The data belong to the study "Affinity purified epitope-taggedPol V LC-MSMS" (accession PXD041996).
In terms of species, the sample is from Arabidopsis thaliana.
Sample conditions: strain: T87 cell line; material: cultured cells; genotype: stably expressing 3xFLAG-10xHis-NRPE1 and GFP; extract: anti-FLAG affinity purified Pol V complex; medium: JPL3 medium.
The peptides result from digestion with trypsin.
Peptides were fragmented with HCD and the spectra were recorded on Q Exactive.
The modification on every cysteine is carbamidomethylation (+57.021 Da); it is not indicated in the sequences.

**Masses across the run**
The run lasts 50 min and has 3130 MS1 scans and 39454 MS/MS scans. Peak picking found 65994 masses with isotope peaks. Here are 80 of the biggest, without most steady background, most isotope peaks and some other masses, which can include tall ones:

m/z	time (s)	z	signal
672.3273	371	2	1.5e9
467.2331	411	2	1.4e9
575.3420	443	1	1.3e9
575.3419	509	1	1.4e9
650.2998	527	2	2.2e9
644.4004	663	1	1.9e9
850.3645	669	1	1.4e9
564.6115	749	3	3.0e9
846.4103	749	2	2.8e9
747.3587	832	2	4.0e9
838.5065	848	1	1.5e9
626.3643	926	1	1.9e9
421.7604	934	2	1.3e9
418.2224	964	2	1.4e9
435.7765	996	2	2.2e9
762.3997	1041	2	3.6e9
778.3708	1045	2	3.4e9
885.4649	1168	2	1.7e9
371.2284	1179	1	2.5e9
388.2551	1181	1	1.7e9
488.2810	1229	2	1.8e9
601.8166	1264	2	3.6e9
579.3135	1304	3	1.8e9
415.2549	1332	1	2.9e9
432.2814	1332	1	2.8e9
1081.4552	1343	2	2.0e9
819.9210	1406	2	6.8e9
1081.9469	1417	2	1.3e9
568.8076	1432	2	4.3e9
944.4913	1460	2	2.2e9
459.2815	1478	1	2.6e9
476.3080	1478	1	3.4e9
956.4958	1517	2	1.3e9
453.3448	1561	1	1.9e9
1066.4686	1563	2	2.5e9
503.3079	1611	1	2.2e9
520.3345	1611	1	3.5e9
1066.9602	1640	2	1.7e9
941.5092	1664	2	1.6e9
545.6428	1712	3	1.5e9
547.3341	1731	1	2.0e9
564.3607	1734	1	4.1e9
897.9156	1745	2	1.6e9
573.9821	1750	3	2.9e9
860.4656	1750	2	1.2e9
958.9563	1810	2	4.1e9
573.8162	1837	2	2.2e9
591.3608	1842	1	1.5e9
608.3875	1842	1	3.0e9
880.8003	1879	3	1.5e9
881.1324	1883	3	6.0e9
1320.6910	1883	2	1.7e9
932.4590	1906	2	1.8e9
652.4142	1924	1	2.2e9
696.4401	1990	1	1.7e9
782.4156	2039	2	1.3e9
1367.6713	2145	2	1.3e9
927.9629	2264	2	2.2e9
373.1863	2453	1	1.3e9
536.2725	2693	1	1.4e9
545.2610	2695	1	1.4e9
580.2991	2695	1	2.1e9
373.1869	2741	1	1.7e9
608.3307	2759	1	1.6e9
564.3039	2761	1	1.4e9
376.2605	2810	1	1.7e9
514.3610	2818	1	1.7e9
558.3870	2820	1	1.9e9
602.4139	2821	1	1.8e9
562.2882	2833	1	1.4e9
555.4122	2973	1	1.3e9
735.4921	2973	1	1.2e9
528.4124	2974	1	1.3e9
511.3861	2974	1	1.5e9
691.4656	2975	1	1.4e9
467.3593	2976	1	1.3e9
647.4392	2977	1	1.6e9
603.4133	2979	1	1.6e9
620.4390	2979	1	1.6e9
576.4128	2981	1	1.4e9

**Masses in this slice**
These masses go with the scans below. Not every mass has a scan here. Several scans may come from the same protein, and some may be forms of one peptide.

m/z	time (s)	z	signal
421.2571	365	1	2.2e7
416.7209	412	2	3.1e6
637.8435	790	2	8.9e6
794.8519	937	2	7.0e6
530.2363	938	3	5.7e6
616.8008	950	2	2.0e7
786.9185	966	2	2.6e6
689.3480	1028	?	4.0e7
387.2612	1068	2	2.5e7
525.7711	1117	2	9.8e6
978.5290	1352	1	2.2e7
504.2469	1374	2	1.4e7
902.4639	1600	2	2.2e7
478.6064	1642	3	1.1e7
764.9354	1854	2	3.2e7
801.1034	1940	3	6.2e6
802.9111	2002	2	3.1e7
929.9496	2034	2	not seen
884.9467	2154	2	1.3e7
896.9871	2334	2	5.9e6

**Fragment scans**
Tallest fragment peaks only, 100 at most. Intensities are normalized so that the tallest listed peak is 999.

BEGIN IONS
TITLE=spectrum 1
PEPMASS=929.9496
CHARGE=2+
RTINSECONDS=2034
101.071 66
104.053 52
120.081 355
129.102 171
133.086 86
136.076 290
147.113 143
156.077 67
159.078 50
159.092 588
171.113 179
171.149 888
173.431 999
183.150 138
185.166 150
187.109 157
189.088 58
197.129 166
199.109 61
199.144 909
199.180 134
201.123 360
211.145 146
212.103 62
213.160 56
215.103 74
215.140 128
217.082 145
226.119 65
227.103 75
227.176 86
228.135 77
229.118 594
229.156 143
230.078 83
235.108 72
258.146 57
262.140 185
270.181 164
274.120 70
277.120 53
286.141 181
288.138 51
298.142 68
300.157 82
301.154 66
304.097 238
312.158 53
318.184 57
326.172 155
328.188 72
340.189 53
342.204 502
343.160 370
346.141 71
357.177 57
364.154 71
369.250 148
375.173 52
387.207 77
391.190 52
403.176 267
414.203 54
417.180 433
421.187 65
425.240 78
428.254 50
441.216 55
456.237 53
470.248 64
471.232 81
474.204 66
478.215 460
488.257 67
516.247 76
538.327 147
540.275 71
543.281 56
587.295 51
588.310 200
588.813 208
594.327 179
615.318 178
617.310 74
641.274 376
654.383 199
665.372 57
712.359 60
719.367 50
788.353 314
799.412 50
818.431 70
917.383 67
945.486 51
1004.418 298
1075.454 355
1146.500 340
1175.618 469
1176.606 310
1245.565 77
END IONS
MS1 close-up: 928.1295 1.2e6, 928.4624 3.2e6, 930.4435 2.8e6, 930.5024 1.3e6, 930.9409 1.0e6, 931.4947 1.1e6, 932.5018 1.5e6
Ranked matches: no reliable match

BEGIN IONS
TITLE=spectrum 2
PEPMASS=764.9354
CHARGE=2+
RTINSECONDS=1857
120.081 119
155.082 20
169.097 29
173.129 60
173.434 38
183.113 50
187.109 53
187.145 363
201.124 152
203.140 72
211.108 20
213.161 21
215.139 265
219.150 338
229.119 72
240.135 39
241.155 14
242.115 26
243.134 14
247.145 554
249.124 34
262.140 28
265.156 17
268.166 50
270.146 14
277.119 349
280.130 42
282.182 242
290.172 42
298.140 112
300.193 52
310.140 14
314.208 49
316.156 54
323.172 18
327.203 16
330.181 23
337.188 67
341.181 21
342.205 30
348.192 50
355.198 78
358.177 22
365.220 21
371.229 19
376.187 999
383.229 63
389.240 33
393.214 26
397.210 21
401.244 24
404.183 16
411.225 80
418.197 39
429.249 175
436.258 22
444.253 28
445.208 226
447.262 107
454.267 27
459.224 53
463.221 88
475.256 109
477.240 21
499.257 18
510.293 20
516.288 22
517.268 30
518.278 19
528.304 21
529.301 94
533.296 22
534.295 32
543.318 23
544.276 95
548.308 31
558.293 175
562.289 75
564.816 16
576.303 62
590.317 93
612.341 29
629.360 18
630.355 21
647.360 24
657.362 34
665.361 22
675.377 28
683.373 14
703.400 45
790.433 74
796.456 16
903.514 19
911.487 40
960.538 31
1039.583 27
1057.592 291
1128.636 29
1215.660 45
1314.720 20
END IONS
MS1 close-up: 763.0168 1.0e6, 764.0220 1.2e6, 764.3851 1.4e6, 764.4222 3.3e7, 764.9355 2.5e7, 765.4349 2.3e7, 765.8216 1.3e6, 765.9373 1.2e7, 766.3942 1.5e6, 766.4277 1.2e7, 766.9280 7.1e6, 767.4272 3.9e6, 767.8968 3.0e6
Ranked matches:
  TIVSAPGLSIGSALDK, probability 0.99
Protein: Pentatricopeptide repeat-containing protein At1g80270, mitochondrial (At1g80270, Q9C977)
Annotated peaks: 187.145 a2; 215.139 b2; 262.140 y2; 268.166 internal PGL; 282.182 internal IVS-H2O; 300.193 internal IVS; 314.208 b3; 355.198 internal VSAP; 371.229 internal IVSA; 383.229 b4-H2O; 401.244 b4; 454.267 b5-H2O; 529.301 y11^2; 533.296 y5; 564.816 y12^2; 590.317 y6; 703.400 y7; 790.433 y8; 903.514 y9; 960.538 y10; 1039.583 y11-H2O; 1057.592 y11; 1128.636 y12; 1215.660 y13; 1314.720 y14

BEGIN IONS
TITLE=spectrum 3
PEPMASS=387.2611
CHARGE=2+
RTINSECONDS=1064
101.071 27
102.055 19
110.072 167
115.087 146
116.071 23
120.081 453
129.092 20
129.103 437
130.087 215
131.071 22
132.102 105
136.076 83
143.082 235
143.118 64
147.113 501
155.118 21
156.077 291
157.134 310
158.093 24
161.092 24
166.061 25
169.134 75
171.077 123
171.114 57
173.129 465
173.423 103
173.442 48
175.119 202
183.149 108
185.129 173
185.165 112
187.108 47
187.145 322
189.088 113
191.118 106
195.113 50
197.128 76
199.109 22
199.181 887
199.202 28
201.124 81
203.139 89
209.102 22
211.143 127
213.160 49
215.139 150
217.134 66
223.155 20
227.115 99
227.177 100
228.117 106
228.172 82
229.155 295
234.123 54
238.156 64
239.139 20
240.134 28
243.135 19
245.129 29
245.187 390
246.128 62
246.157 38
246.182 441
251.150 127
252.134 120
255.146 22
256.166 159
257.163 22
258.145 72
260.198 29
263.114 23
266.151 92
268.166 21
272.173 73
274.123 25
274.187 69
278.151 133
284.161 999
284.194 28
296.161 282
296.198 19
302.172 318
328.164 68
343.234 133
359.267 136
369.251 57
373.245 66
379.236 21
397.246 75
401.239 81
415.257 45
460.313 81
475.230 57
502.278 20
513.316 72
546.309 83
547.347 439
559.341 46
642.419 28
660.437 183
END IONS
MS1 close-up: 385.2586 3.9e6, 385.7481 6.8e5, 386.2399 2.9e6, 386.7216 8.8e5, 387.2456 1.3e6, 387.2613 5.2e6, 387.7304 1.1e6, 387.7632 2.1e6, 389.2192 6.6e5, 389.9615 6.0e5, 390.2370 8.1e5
Ranked matches:
  LLSTLVK, probability 0.99
Protein: 26S proteasome non-ATPase regulatory subunit 11 homolog (RPN6, Q9LP45)
Annotated peaks: 129.103 y1-H2O; 130.087 y1-NH3; 147.113 y1; 199.181 a2; 227.177 b2; 228.172 y2-H2O; 229.155 y2-NH3; 246.182 y2; 284.161 internal LST-H2O; 296.198 b3-H2O; 302.172 internal LST; 359.267 y3; 397.246 b4-H2O; 401.239 internal STLV; 415.257 b4; 460.313 y4; 547.347 y5; 642.419 y6-H2O; 660.437 y6

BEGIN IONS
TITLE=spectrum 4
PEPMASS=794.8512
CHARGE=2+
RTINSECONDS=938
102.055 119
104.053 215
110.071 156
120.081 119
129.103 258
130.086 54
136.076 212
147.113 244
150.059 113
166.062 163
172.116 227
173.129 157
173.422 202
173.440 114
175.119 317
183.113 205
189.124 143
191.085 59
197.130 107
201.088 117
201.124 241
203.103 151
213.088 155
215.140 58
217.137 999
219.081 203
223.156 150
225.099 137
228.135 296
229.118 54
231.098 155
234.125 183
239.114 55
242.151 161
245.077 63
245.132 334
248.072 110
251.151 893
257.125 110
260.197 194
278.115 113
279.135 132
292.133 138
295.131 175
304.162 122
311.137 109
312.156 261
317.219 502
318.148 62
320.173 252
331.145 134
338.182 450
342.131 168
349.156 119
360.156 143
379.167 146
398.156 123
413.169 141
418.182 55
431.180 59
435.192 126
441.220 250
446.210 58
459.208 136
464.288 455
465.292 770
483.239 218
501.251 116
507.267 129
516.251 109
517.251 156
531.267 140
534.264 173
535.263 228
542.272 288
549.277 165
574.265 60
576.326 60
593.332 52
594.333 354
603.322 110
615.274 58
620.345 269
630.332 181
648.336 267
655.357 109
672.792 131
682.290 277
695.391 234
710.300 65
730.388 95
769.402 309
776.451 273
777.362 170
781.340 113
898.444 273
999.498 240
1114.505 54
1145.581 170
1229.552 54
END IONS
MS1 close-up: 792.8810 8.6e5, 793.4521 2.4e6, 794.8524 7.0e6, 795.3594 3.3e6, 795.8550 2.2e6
Ranked matches:
  MLDDDTENLTHER, probability 0.99
Protein: Multiprotein-bridging factor 1a (MBF1A, Q9SJI8)
Annotated peaks: 102.055 immonium E; 104.053 immonium M; 110.071 immonium H; 175.119 y1; 217.137 a2; 245.132 b2; 304.162 y2; 360.156 b3; 441.220 y3; 542.272 y4; 615.274 y10^2; 655.357 y5; 672.792 y11^2; 769.402 y6; 898.444 y7; 999.498 y8; 1114.505 y9; 1229.552 y10

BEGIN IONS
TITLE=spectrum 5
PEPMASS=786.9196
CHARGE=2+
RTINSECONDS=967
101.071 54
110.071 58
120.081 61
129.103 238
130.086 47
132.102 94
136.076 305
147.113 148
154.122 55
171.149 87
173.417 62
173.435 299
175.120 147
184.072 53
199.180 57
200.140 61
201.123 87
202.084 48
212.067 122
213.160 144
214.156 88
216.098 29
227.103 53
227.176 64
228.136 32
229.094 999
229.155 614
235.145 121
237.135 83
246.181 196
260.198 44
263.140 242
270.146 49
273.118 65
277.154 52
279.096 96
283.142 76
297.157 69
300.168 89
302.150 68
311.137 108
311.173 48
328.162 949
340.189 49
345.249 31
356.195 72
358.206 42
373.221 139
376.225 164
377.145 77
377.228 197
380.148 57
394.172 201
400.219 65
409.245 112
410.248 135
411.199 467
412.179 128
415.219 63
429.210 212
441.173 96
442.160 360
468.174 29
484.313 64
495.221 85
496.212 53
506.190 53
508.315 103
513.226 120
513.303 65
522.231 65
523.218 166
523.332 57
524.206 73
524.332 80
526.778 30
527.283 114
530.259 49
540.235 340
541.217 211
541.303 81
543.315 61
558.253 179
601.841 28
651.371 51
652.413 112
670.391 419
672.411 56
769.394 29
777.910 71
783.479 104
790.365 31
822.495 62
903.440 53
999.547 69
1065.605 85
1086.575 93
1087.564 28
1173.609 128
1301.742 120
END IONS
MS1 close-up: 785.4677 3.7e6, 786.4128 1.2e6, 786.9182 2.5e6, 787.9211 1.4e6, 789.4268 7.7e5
Ranked matches:
  KAEASSSEIPSIPTR, probability 0.90
Protein: Protein HEAT STRESS TOLERANT DWD 1 (HTD1, Q9ZUN8)
Annotated peaks: 175.120 y1; 200.140 b2; 311.173 b3-H2O; 356.195 y3-NH3; 373.221 y3; 400.219 b4; 670.391 y6; 777.910 precursor-H2O^2; 783.479 y7; 790.365 b8; 903.440 b9; 999.547 y9; 1086.575 y10; 1173.609 y11

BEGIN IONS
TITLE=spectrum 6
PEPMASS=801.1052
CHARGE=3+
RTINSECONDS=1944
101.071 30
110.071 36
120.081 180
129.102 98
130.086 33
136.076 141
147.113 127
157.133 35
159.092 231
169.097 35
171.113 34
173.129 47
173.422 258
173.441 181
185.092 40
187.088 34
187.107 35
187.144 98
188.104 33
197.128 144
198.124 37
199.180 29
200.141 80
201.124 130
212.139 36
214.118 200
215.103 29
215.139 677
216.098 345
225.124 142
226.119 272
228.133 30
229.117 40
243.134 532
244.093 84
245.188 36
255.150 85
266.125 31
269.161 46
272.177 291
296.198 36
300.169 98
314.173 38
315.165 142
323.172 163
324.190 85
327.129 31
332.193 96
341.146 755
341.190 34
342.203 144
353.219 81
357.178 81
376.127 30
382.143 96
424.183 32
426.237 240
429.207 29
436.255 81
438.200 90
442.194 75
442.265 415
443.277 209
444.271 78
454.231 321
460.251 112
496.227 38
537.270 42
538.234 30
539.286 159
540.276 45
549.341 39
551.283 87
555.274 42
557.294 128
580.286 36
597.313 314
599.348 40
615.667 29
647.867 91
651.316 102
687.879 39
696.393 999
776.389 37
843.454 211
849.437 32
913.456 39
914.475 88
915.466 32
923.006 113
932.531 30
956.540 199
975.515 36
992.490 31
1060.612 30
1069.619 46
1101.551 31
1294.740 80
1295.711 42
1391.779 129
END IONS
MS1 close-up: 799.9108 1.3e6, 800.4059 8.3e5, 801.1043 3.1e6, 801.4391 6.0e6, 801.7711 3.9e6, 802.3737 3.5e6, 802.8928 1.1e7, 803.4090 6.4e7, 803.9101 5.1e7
Ranked matches:
  ELVNTPQDLPPQLLFVHQGQK, probability 0.99
Protein: Protein HEAT STRESS TOLERANT DWD 1 (HTD1, Q9ZUN8)
Annotated peaks: 101.071 immonium Q; 110.071 immonium H; 120.081 immonium F; 129.102 y1-H2O; 130.086 y1-NH3; 147.113 y1; 188.104 internal NT-CO; 198.124 internal PQ-CO; 201.124 internal DL-CO; 214.118 internal VN; 215.139 a2; 216.098 internal NT; 225.124 b2-H2O; 226.119 internal PQ; 229.117 internal DL; 243.134 b2; 244.093 internal QD; 266.125 internal HQ; 315.165 y3-NH3; 323.172 internal PPQ; 324.190 b3-H2O; 332.193 y3; 341.146 internal PQD; 342.203 b3; 357.178 internal QDL; 436.255 internal LPPQ; 442.194 internal TPQD; 454.231 internal PQDL; 460.251 y4; 539.286 b5-H2O; 540.276 b5-NH3; 549.341 internal PPQLL; 551.283 internal PQDLP; 557.294 b5; 580.286 y5-NH3; 597.313 y5; 599.348 y10^2; 647.867 y11^2; 687.879 y12-NH3^2; 696.393 y12^2; 843.454 y7; 923.006 y16^2; 956.540 y8; 992.490 b9-H2O; 1069.619 y9; 1294.740 y11; 1391.779 y12

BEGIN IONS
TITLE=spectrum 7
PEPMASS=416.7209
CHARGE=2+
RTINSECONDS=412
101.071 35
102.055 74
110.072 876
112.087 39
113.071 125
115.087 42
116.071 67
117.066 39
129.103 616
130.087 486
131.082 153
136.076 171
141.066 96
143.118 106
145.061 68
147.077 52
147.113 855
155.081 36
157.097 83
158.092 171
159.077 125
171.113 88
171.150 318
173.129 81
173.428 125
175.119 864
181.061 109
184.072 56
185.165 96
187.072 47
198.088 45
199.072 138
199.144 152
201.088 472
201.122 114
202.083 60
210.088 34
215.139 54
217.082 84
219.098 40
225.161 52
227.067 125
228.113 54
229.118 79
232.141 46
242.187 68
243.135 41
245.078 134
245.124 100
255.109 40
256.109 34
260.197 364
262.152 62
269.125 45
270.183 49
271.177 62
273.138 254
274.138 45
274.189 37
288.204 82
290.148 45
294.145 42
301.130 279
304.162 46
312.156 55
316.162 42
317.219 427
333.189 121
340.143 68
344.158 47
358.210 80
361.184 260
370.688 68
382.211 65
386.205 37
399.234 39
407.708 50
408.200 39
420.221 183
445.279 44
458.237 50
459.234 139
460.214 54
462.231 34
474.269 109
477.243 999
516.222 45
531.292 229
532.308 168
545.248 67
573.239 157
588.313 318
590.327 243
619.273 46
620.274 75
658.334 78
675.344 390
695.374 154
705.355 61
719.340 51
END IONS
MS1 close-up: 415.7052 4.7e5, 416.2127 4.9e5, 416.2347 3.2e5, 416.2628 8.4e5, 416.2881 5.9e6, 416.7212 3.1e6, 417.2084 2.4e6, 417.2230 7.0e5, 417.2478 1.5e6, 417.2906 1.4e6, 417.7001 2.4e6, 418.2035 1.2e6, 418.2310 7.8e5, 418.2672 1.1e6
Ranked matches:
  HYSGAGLK, probability 0.99
Protein: Pentatricopeptide repeat-containing protein At1g80270, mitochondrial (At1g80270, Q9C977)
Annotated peaks: 110.072 immonium H; 129.103 y1-H2O; 130.087 y1-NH3; 136.076 immonium Y; 147.113 y1; 242.187 y2-H2O; 260.197 y2; 273.138 a2; 301.130 b2; 317.219 y3; 445.279 y5; 516.222 b5; 532.308 y6; 545.248 a6; 573.239 b6; 695.374 y7

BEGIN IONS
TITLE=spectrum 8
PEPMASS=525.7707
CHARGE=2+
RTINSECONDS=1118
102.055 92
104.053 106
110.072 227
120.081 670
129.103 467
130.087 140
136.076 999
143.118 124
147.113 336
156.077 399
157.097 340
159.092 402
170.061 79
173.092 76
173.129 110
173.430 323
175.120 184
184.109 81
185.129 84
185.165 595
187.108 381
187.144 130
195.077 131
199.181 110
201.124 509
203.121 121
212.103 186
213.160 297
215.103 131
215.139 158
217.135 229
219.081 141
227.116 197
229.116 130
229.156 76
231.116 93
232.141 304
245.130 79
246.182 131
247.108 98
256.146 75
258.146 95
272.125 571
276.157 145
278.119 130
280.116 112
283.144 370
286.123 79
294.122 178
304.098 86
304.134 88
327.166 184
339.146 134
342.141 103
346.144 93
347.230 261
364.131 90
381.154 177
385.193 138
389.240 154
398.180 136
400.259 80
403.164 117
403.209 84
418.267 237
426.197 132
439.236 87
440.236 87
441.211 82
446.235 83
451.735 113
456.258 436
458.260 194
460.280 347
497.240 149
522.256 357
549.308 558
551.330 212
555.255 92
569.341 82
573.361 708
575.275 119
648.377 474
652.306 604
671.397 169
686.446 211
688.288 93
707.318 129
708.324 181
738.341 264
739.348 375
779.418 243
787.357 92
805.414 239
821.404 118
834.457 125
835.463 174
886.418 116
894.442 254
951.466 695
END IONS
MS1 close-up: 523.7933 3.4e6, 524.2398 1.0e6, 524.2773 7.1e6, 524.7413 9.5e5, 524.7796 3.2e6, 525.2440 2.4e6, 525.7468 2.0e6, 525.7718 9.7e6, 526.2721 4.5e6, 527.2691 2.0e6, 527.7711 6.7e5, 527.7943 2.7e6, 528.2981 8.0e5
Ranked matches:
  VGDMVMATVK, probability 0.99
Protein: Large ribosomal subunit protein uL14x/uL14z/uL14y (RPL23A, P49690)
Annotated peaks: 104.053 immonium M; 129.103 a2; 130.087 y1-NH3; 147.113 y1; 157.097 b2; 229.156 y2-NH3; 246.182 y2; 272.125 b3; 286.123 internal MAT-H2O; 304.098 internal GDM; 304.134 internal MAT; 346.144 internal DMV; 347.230 y3; 400.259 y4-H2O; 403.164 b4; 418.267 y4; 549.308 y5; 648.377 y6; 779.418 y7; 787.357 b8-H2O; 886.418 b9-H2O; 894.442 y8; 951.466 y9

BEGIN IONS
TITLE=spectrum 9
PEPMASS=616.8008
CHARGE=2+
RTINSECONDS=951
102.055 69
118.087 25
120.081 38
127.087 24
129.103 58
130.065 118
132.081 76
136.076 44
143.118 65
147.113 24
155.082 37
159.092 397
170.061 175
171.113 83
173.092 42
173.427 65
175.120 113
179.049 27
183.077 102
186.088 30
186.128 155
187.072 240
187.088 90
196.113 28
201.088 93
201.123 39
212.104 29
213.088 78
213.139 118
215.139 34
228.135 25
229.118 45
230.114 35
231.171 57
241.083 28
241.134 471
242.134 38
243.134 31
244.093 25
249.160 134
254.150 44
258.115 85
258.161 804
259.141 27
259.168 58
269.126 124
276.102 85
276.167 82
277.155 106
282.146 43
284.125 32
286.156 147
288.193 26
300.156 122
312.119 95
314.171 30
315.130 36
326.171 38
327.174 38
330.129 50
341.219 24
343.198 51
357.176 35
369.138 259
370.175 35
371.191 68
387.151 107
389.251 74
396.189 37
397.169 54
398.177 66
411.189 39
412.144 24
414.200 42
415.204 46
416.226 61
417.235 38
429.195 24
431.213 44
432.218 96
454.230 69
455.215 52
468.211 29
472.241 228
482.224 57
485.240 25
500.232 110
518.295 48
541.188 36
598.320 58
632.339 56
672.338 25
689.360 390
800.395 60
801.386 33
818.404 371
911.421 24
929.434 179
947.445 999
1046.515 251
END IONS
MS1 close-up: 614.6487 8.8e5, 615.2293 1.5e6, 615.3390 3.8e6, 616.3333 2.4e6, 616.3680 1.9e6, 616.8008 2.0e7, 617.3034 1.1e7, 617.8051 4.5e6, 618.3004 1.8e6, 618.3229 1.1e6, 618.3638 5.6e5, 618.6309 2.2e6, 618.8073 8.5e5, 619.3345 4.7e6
Ranked matches:
  WVEEGNEITR, probability 0.99
Protein: Pentatricopeptide repeat-containing protein At1g80270, mitochondrial (At1g80270, Q9C977)
Annotated peaks: 102.055 immonium E; 159.092 immonium W; 175.120 y1; 187.072 internal EG; 201.123 internal VE-CO; 215.139 internal IT; 229.118 internal VE; 243.134 internal EI; 244.093 internal NE; 258.161 a2; 259.141 y2-NH3; 276.167 y2; 286.156 b2; 357.176 internal NEI; 389.251 y3; 414.200 internal GNEI; 415.204 b3; 518.295 y4; 632.339 y5; 672.338 y6-NH3; 689.360 y6; 800.395 y7-H2O; 818.404 y7; 929.434 y8-H2O; 947.445 y8; 1046.515 y9

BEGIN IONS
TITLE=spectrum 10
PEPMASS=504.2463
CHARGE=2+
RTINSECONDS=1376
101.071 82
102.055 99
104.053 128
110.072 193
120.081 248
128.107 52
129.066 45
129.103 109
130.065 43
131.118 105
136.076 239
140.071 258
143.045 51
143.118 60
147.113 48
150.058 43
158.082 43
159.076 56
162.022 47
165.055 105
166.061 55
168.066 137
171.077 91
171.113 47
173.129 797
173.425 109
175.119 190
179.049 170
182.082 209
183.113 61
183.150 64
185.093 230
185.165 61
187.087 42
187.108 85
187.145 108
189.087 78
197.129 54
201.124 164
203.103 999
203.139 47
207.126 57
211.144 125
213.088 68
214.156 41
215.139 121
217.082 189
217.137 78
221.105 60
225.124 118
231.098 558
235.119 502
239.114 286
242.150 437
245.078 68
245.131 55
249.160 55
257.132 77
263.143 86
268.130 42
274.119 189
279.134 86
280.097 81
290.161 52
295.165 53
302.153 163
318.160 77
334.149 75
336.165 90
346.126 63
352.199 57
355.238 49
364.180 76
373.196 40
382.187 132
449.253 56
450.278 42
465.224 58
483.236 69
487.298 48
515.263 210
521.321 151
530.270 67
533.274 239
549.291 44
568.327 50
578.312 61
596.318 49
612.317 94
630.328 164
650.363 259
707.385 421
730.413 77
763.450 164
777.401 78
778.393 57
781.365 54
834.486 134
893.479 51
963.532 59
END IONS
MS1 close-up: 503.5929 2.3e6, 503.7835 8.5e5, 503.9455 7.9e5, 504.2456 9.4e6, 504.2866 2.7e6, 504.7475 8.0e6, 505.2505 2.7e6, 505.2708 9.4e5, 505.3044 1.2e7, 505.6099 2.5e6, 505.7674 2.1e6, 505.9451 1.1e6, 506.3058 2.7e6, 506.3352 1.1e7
Ranked matches:
  TEFPHTLY, probability 0.98
Protein: Protein HEAT STRESS TOLERANT DWD 1 (HTD1, Q9ZUN8)
Annotated peaks: 102.055 immonium E; 110.072 immonium H; 120.081 immonium F; 136.076 immonium Y; 182.082 y1; 203.103 a2; 213.088 b2-H2O; 231.098 b2; 295.165 y2; 318.160 internal PHT-H2O; 336.165 internal PHT; 352.199 internal HTL; 382.187 internal FPH; 449.253 internal PHTL; 483.236 internal FPHT; 515.263 y4-H2O; 533.274 y4; 612.317 y5-H2O; 630.328 y5; 777.401 y6

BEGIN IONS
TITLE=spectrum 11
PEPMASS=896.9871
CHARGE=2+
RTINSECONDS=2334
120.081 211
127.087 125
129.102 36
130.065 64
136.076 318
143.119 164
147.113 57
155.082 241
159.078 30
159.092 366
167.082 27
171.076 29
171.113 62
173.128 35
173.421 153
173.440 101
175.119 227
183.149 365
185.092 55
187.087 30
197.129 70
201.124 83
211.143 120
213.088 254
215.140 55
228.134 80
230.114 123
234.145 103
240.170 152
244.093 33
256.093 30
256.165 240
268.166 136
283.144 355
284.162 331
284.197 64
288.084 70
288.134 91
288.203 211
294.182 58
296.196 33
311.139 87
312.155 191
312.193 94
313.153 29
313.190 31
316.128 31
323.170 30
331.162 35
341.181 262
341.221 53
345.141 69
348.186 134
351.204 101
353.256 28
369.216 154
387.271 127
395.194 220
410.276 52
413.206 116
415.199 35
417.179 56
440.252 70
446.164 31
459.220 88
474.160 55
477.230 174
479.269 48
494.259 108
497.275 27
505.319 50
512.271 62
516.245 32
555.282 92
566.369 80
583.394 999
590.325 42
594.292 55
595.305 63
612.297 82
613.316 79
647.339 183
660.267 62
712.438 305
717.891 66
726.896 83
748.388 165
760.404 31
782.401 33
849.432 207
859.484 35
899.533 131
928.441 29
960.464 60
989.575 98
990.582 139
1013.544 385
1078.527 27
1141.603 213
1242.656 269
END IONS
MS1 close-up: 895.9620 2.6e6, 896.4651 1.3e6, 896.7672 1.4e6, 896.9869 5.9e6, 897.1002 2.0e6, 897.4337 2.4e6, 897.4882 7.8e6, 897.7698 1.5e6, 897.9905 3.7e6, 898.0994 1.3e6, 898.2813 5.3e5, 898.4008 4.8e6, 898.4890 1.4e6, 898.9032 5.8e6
Ranked matches:
  [+42.0106]-AGIGPITQDWEPVVIR, probability 0.99
Protein: Multiprotein-bridging factor 1a (MBF1A, Q9SJI8) (or a close relative)
Annotated peaks: 159.092 immonium W; 171.076 b2; 175.119 y1; 228.134 internal GIG; 256.165 a3; 268.166 internal IGP; 284.162 b3; 288.203 y2; 294.182 internal PIT-H2O; 296.196 internal PVV; 312.193 internal PIT; 313.190 a4; 323.170 b4-H2O; 341.181 b4; 345.141 internal TQD; 369.216 internal GPIT; 387.271 y3; 440.252 internal PITQ; 555.282 internal PITQD; 566.369 y5-NH3; 583.394 y5; 613.316 y10-NH3^2; 712.438 y6; 717.891 y12-H2O^2; 726.896 y12^2; 1013.544 y8; 1141.603 y9; 1242.656 y10

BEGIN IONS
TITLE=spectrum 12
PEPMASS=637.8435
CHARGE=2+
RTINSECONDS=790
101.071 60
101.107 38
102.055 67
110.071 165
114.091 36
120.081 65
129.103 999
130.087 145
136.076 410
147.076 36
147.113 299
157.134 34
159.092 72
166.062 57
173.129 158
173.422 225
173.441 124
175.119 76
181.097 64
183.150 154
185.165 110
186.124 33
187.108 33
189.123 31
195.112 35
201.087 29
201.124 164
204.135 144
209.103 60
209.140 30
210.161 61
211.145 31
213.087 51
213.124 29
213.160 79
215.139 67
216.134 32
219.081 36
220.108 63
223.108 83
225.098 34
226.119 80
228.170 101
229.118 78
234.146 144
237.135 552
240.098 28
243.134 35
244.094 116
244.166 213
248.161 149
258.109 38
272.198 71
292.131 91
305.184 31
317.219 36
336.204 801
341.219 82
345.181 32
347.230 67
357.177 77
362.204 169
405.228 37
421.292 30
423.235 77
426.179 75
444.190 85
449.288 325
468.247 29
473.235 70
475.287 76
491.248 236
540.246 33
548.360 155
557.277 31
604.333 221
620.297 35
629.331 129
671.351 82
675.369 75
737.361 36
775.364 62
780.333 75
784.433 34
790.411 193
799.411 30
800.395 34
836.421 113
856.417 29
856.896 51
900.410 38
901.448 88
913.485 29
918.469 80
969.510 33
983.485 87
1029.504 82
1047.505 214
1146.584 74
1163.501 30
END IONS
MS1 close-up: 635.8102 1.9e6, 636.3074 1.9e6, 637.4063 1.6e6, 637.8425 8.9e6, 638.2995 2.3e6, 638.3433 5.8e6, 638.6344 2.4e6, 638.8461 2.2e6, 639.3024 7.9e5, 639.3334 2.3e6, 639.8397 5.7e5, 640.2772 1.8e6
Ranked matches:
  KVEQWIENTK, probability 0.99
Protein: Glutathione S-transferase T1 (GSTT1, Q9ZRT5)
Annotated peaks: 101.071 immonium Q; 101.107 a1; 102.055 immonium E; 129.103 y1-H2O; 130.087 y1-NH3; 147.113 y1; 159.092 immonium W; 210.161 b2-H2O; 211.145 b2-NH3; 228.170 b2; 248.161 y2; 345.181 y3-NH3; 357.177 internal VEQ; 362.204 y3; 426.179 internal EQW-H2O; 444.190 internal EQW; 468.247 b4-NH3; 473.235 y4-H2O; 491.248 y4; 557.277 internal EQWI; 604.333 y5; 629.331 precursor-NH3^2; 671.351 b5; 784.433 b6; 790.411 y6; 901.448 y7-NH3; 913.485 b7; 918.469 y7; 1029.504 y8-H2O; 1047.505 y8; 1146.584 y9

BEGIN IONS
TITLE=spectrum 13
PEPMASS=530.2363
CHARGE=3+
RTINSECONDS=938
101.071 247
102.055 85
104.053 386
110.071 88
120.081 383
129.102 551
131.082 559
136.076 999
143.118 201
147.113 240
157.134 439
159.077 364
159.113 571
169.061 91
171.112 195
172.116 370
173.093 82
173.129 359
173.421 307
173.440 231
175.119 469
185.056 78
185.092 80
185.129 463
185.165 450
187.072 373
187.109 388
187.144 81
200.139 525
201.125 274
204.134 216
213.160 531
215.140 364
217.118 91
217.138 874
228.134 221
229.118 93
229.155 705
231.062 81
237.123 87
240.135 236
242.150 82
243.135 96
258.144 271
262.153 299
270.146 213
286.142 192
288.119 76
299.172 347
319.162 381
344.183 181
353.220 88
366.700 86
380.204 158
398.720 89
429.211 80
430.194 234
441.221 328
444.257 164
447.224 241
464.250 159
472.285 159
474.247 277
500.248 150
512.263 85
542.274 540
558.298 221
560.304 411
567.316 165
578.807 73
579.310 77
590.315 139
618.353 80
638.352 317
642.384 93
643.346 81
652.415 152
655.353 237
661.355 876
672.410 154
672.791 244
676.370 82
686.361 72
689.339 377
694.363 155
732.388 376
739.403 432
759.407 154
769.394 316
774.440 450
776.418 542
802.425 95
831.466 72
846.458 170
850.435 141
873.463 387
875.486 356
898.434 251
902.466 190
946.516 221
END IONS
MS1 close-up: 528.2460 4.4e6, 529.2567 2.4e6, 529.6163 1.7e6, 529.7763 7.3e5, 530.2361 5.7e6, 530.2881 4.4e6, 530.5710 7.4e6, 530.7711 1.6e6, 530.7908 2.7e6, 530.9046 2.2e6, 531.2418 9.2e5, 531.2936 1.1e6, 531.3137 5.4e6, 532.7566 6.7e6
Same neutral mass as scan 4, at another charge and at about the same time. Shared peaks include that scan's y1, y3, y4, y5, y6, y7 and y11^2.
Ranked matches:
  MLDDDTENLTHER, probability 0.90
Protein: Multiprotein-bridging factor 1a (MBF1A, Q9SJI8)
Annotated peaks: 102.055 immonium E; 104.053 immonium M; 110.071 immonium H; 175.119 y1; 217.138 a2; 441.221 y3; 500.248 y8^2; 542.274 y4; 655.353 y5; 672.791 y11^2; 769.394 y6; 898.434 y7
Apparently also in the isolation window: EGVITIQDGK [z=2] - 147.113 y1; 187.072 b2; 204.134 y2; 286.142 b3; 319.162 y3; 447.224 y4; 560.304 y5; 661.355 y6; 774.440 y7

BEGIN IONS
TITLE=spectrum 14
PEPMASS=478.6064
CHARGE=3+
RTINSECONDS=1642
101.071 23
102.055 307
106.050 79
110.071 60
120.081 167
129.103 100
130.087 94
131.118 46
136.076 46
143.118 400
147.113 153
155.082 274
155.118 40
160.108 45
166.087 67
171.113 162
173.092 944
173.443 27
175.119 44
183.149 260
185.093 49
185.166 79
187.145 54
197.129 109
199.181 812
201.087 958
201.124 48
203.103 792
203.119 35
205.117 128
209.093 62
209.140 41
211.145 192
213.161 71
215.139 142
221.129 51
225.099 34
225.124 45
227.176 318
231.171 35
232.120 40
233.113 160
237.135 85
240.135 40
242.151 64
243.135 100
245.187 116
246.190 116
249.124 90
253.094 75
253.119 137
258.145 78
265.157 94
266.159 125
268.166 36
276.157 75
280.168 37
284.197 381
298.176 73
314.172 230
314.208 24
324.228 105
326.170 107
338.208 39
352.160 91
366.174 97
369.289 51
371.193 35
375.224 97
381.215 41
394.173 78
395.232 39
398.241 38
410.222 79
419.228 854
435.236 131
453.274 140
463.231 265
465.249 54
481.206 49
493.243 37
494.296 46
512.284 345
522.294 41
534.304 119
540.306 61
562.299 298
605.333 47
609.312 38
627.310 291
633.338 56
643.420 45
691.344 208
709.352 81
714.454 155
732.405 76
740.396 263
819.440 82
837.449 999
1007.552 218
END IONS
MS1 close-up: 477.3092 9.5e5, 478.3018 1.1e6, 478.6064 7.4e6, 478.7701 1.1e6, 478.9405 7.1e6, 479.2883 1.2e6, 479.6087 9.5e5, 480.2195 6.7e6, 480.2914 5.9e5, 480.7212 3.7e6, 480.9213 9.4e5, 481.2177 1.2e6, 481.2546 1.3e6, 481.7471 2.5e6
Ranked matches:
  AELIGLPLDHVEK, probability 0.99
Protein: 26S proteasome non-ATPase regulatory subunit 11 homolog (RPN6, Q9LP45)
Annotated peaks: 102.055 immonium E; 110.071 immonium H; 129.103 y1-H2O; 130.087 y1-NH3; 147.113 y1; 173.092 a2; 201.087 b2; 258.145 y2-H2O; 268.166 internal GLP; 276.157 y2; 284.197 internal LIG; 314.172 b3; 324.228 internal LPL; 326.170 internal PLD; 352.160 internal DHV; 375.224 y3; 410.222 y7-H2O^2; 419.228 y7^2; 463.231 internal PLDH; 465.249 internal LDHV; 481.206 internal DHVE; 512.284 y4; 562.299 internal PLDHV; 627.310 y5; 691.344 internal PLDHVE; 740.396 y6; 819.440 y7-H2O; 837.449 y7; 1007.552 y9

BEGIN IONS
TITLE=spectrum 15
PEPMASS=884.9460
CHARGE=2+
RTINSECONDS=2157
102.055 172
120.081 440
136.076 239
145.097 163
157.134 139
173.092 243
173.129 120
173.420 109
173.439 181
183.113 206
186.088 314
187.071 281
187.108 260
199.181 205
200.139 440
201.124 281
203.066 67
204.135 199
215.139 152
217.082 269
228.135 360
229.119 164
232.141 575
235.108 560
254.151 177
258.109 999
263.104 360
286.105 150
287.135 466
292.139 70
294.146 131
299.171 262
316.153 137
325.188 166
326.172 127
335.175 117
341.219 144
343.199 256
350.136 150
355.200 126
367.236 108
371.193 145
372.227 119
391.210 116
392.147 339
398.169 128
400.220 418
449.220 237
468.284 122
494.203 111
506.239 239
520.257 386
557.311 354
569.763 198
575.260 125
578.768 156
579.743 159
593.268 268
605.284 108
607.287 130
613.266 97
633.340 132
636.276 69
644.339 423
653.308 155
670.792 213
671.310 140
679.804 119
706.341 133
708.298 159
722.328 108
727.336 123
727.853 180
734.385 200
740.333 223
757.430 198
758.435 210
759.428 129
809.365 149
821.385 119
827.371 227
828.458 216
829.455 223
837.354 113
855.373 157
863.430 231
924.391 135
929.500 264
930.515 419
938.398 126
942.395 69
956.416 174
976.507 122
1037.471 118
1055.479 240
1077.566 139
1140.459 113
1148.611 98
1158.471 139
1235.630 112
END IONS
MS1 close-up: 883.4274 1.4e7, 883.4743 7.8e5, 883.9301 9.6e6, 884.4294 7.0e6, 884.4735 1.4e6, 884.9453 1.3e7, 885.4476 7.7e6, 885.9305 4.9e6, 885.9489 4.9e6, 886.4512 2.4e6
Ranked matches:
  ADAIYSATLETIANMGK, probability 0.99
Protein: 26S proteasome non-ATPase regulatory subunit 11 homolog (RPN6, Q9LP45)
Annotated peaks: 102.055 immonium E; 136.076 immonium Y; 187.071 b2; 187.108 y2-NH3; 204.135 y2; 258.109 b3; 335.175 y3; 343.199 a4; 371.193 b4; 449.220 y4; 520.257 y5; 633.340 y6; 734.385 y7; 863.430 y8; 976.507 y9; 1077.566 y10; 1148.611 y11; 1235.630 y12

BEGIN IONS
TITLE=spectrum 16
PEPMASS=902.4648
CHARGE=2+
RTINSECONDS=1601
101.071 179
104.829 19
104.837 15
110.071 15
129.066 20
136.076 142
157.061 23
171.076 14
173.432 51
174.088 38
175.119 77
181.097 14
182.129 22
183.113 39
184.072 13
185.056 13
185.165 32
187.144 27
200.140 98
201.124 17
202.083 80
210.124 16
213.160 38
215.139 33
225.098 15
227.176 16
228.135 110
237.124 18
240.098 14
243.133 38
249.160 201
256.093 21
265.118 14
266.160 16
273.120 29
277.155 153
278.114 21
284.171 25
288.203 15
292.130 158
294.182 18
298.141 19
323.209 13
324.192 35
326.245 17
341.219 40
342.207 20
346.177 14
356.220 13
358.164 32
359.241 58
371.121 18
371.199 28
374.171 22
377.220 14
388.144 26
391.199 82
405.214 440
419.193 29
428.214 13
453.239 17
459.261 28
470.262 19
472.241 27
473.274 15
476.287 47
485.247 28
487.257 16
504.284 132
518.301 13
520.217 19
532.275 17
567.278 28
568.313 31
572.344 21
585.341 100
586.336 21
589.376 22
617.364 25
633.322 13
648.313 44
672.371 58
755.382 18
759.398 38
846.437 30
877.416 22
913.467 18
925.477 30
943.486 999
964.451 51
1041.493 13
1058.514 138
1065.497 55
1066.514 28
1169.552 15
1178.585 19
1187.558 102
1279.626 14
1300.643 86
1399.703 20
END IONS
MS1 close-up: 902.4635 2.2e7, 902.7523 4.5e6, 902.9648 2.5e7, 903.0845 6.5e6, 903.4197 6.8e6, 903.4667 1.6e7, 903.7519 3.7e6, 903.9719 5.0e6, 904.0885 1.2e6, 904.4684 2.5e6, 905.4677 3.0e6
Ranked matches:
  LYQVLEDPSSSPEAIR, probability 0.99
Protein: 26S proteasome non-ATPase regulatory subunit 11 homolog (RPN6, Q9LP45)
Annotated peaks: 101.071 immonium Q; 136.076 immonium Y; 175.119 y1; 185.165 internal VL-CO; 200.140 internal QV-CO; 213.160 internal VL; 215.139 internal LE-CO; 228.135 internal QV; 243.133 internal LE; 249.160 a2; 277.155 b2; 288.203 y2; 292.130 internal YQ; 298.141 internal PEA; 341.219 internal QVL; 358.164 internal LED; 359.241 y3; 377.220 a3; 391.199 internal YQV; 405.214 b3; 470.262 internal QVLE; 476.287 a4; 487.257 b4-NH3; 504.284 b4; 568.313 y5-NH3; 585.341 y5; 589.376 a5; 617.364 b5; 672.371 y6; 755.382 y14-H2O^2; 759.398 y7; 846.437 y8; 925.477 y9-H2O; 943.486 y9; 1041.493 y10-NH3; 1058.514 y10; 1169.552 y11-H2O; 1187.558 y11; 1300.643 y12; 1399.703 y13

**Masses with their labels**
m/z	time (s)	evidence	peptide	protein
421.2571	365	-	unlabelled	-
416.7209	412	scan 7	HYSGAGLK	At1g80270
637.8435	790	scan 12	KVEQWIENTK	GSTT1
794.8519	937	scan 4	MLDDDTENLTHER	MBF1A
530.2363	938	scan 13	MLDDDTENLTHER	MBF1A
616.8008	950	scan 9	WVEEGNEITR	At1g80270
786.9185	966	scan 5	KAEASSSEIPSIPTR	HTD1
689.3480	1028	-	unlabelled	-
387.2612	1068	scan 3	LLSTLVK	RPN6
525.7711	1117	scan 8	VGDMVMATVK	RPL23A
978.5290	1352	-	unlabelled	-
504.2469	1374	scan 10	TEFPHTLY	HTD1
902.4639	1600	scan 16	LYQVLEDPSSSPEAIR	RPN6
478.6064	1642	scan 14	AELIGLPLDHVEK	RPN6
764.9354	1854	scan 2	TIVSAPGLSIGSALDK	At1g80270
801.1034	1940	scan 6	ELVNTPQDLPPQLLFVHQGQK	HTD1
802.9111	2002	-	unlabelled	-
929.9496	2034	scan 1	unlabelled	-
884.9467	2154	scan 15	ADAIYSATLETIANMGK	RPN6
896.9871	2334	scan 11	[+42.0106]-AGIGPITQDWEPVVIR	MBF1A (or a close relative)

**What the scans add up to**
- Scans 2, 7 and 9: 3 peptides of Pentatricopeptide repeat-containing protein At1g80270, mitochondrial (At1g80270, Q9C977). These scans cover residues 135-160 and 342-349 of its 596 residues.
- Scans 3, 14, 15 and 16: 4 peptides of 26S proteasome non-ATPase regulatory subunit 11 homolog (RPN6, Q9LP45). These scans cover residues 26-41, 146-152, 347-359 and 389-405 of its 419 residues.
- Scans 4, 11 and 13: 2 peptides of Multiprotein-bridging factor 1a (MBF1A, Q9SJI8). These scans cover residues 2-17 and 66-78 of its 142 residues. 1 of the peptides could also come from a close relative.
- Scans 5, 6 and 10: 3 peptides of Protein HEAT STRESS TOLERANT DWD 1 (HTD1, Q9ZUN8). These scans cover residues 16-30, 79-86 and 408-428 of its 469 residues.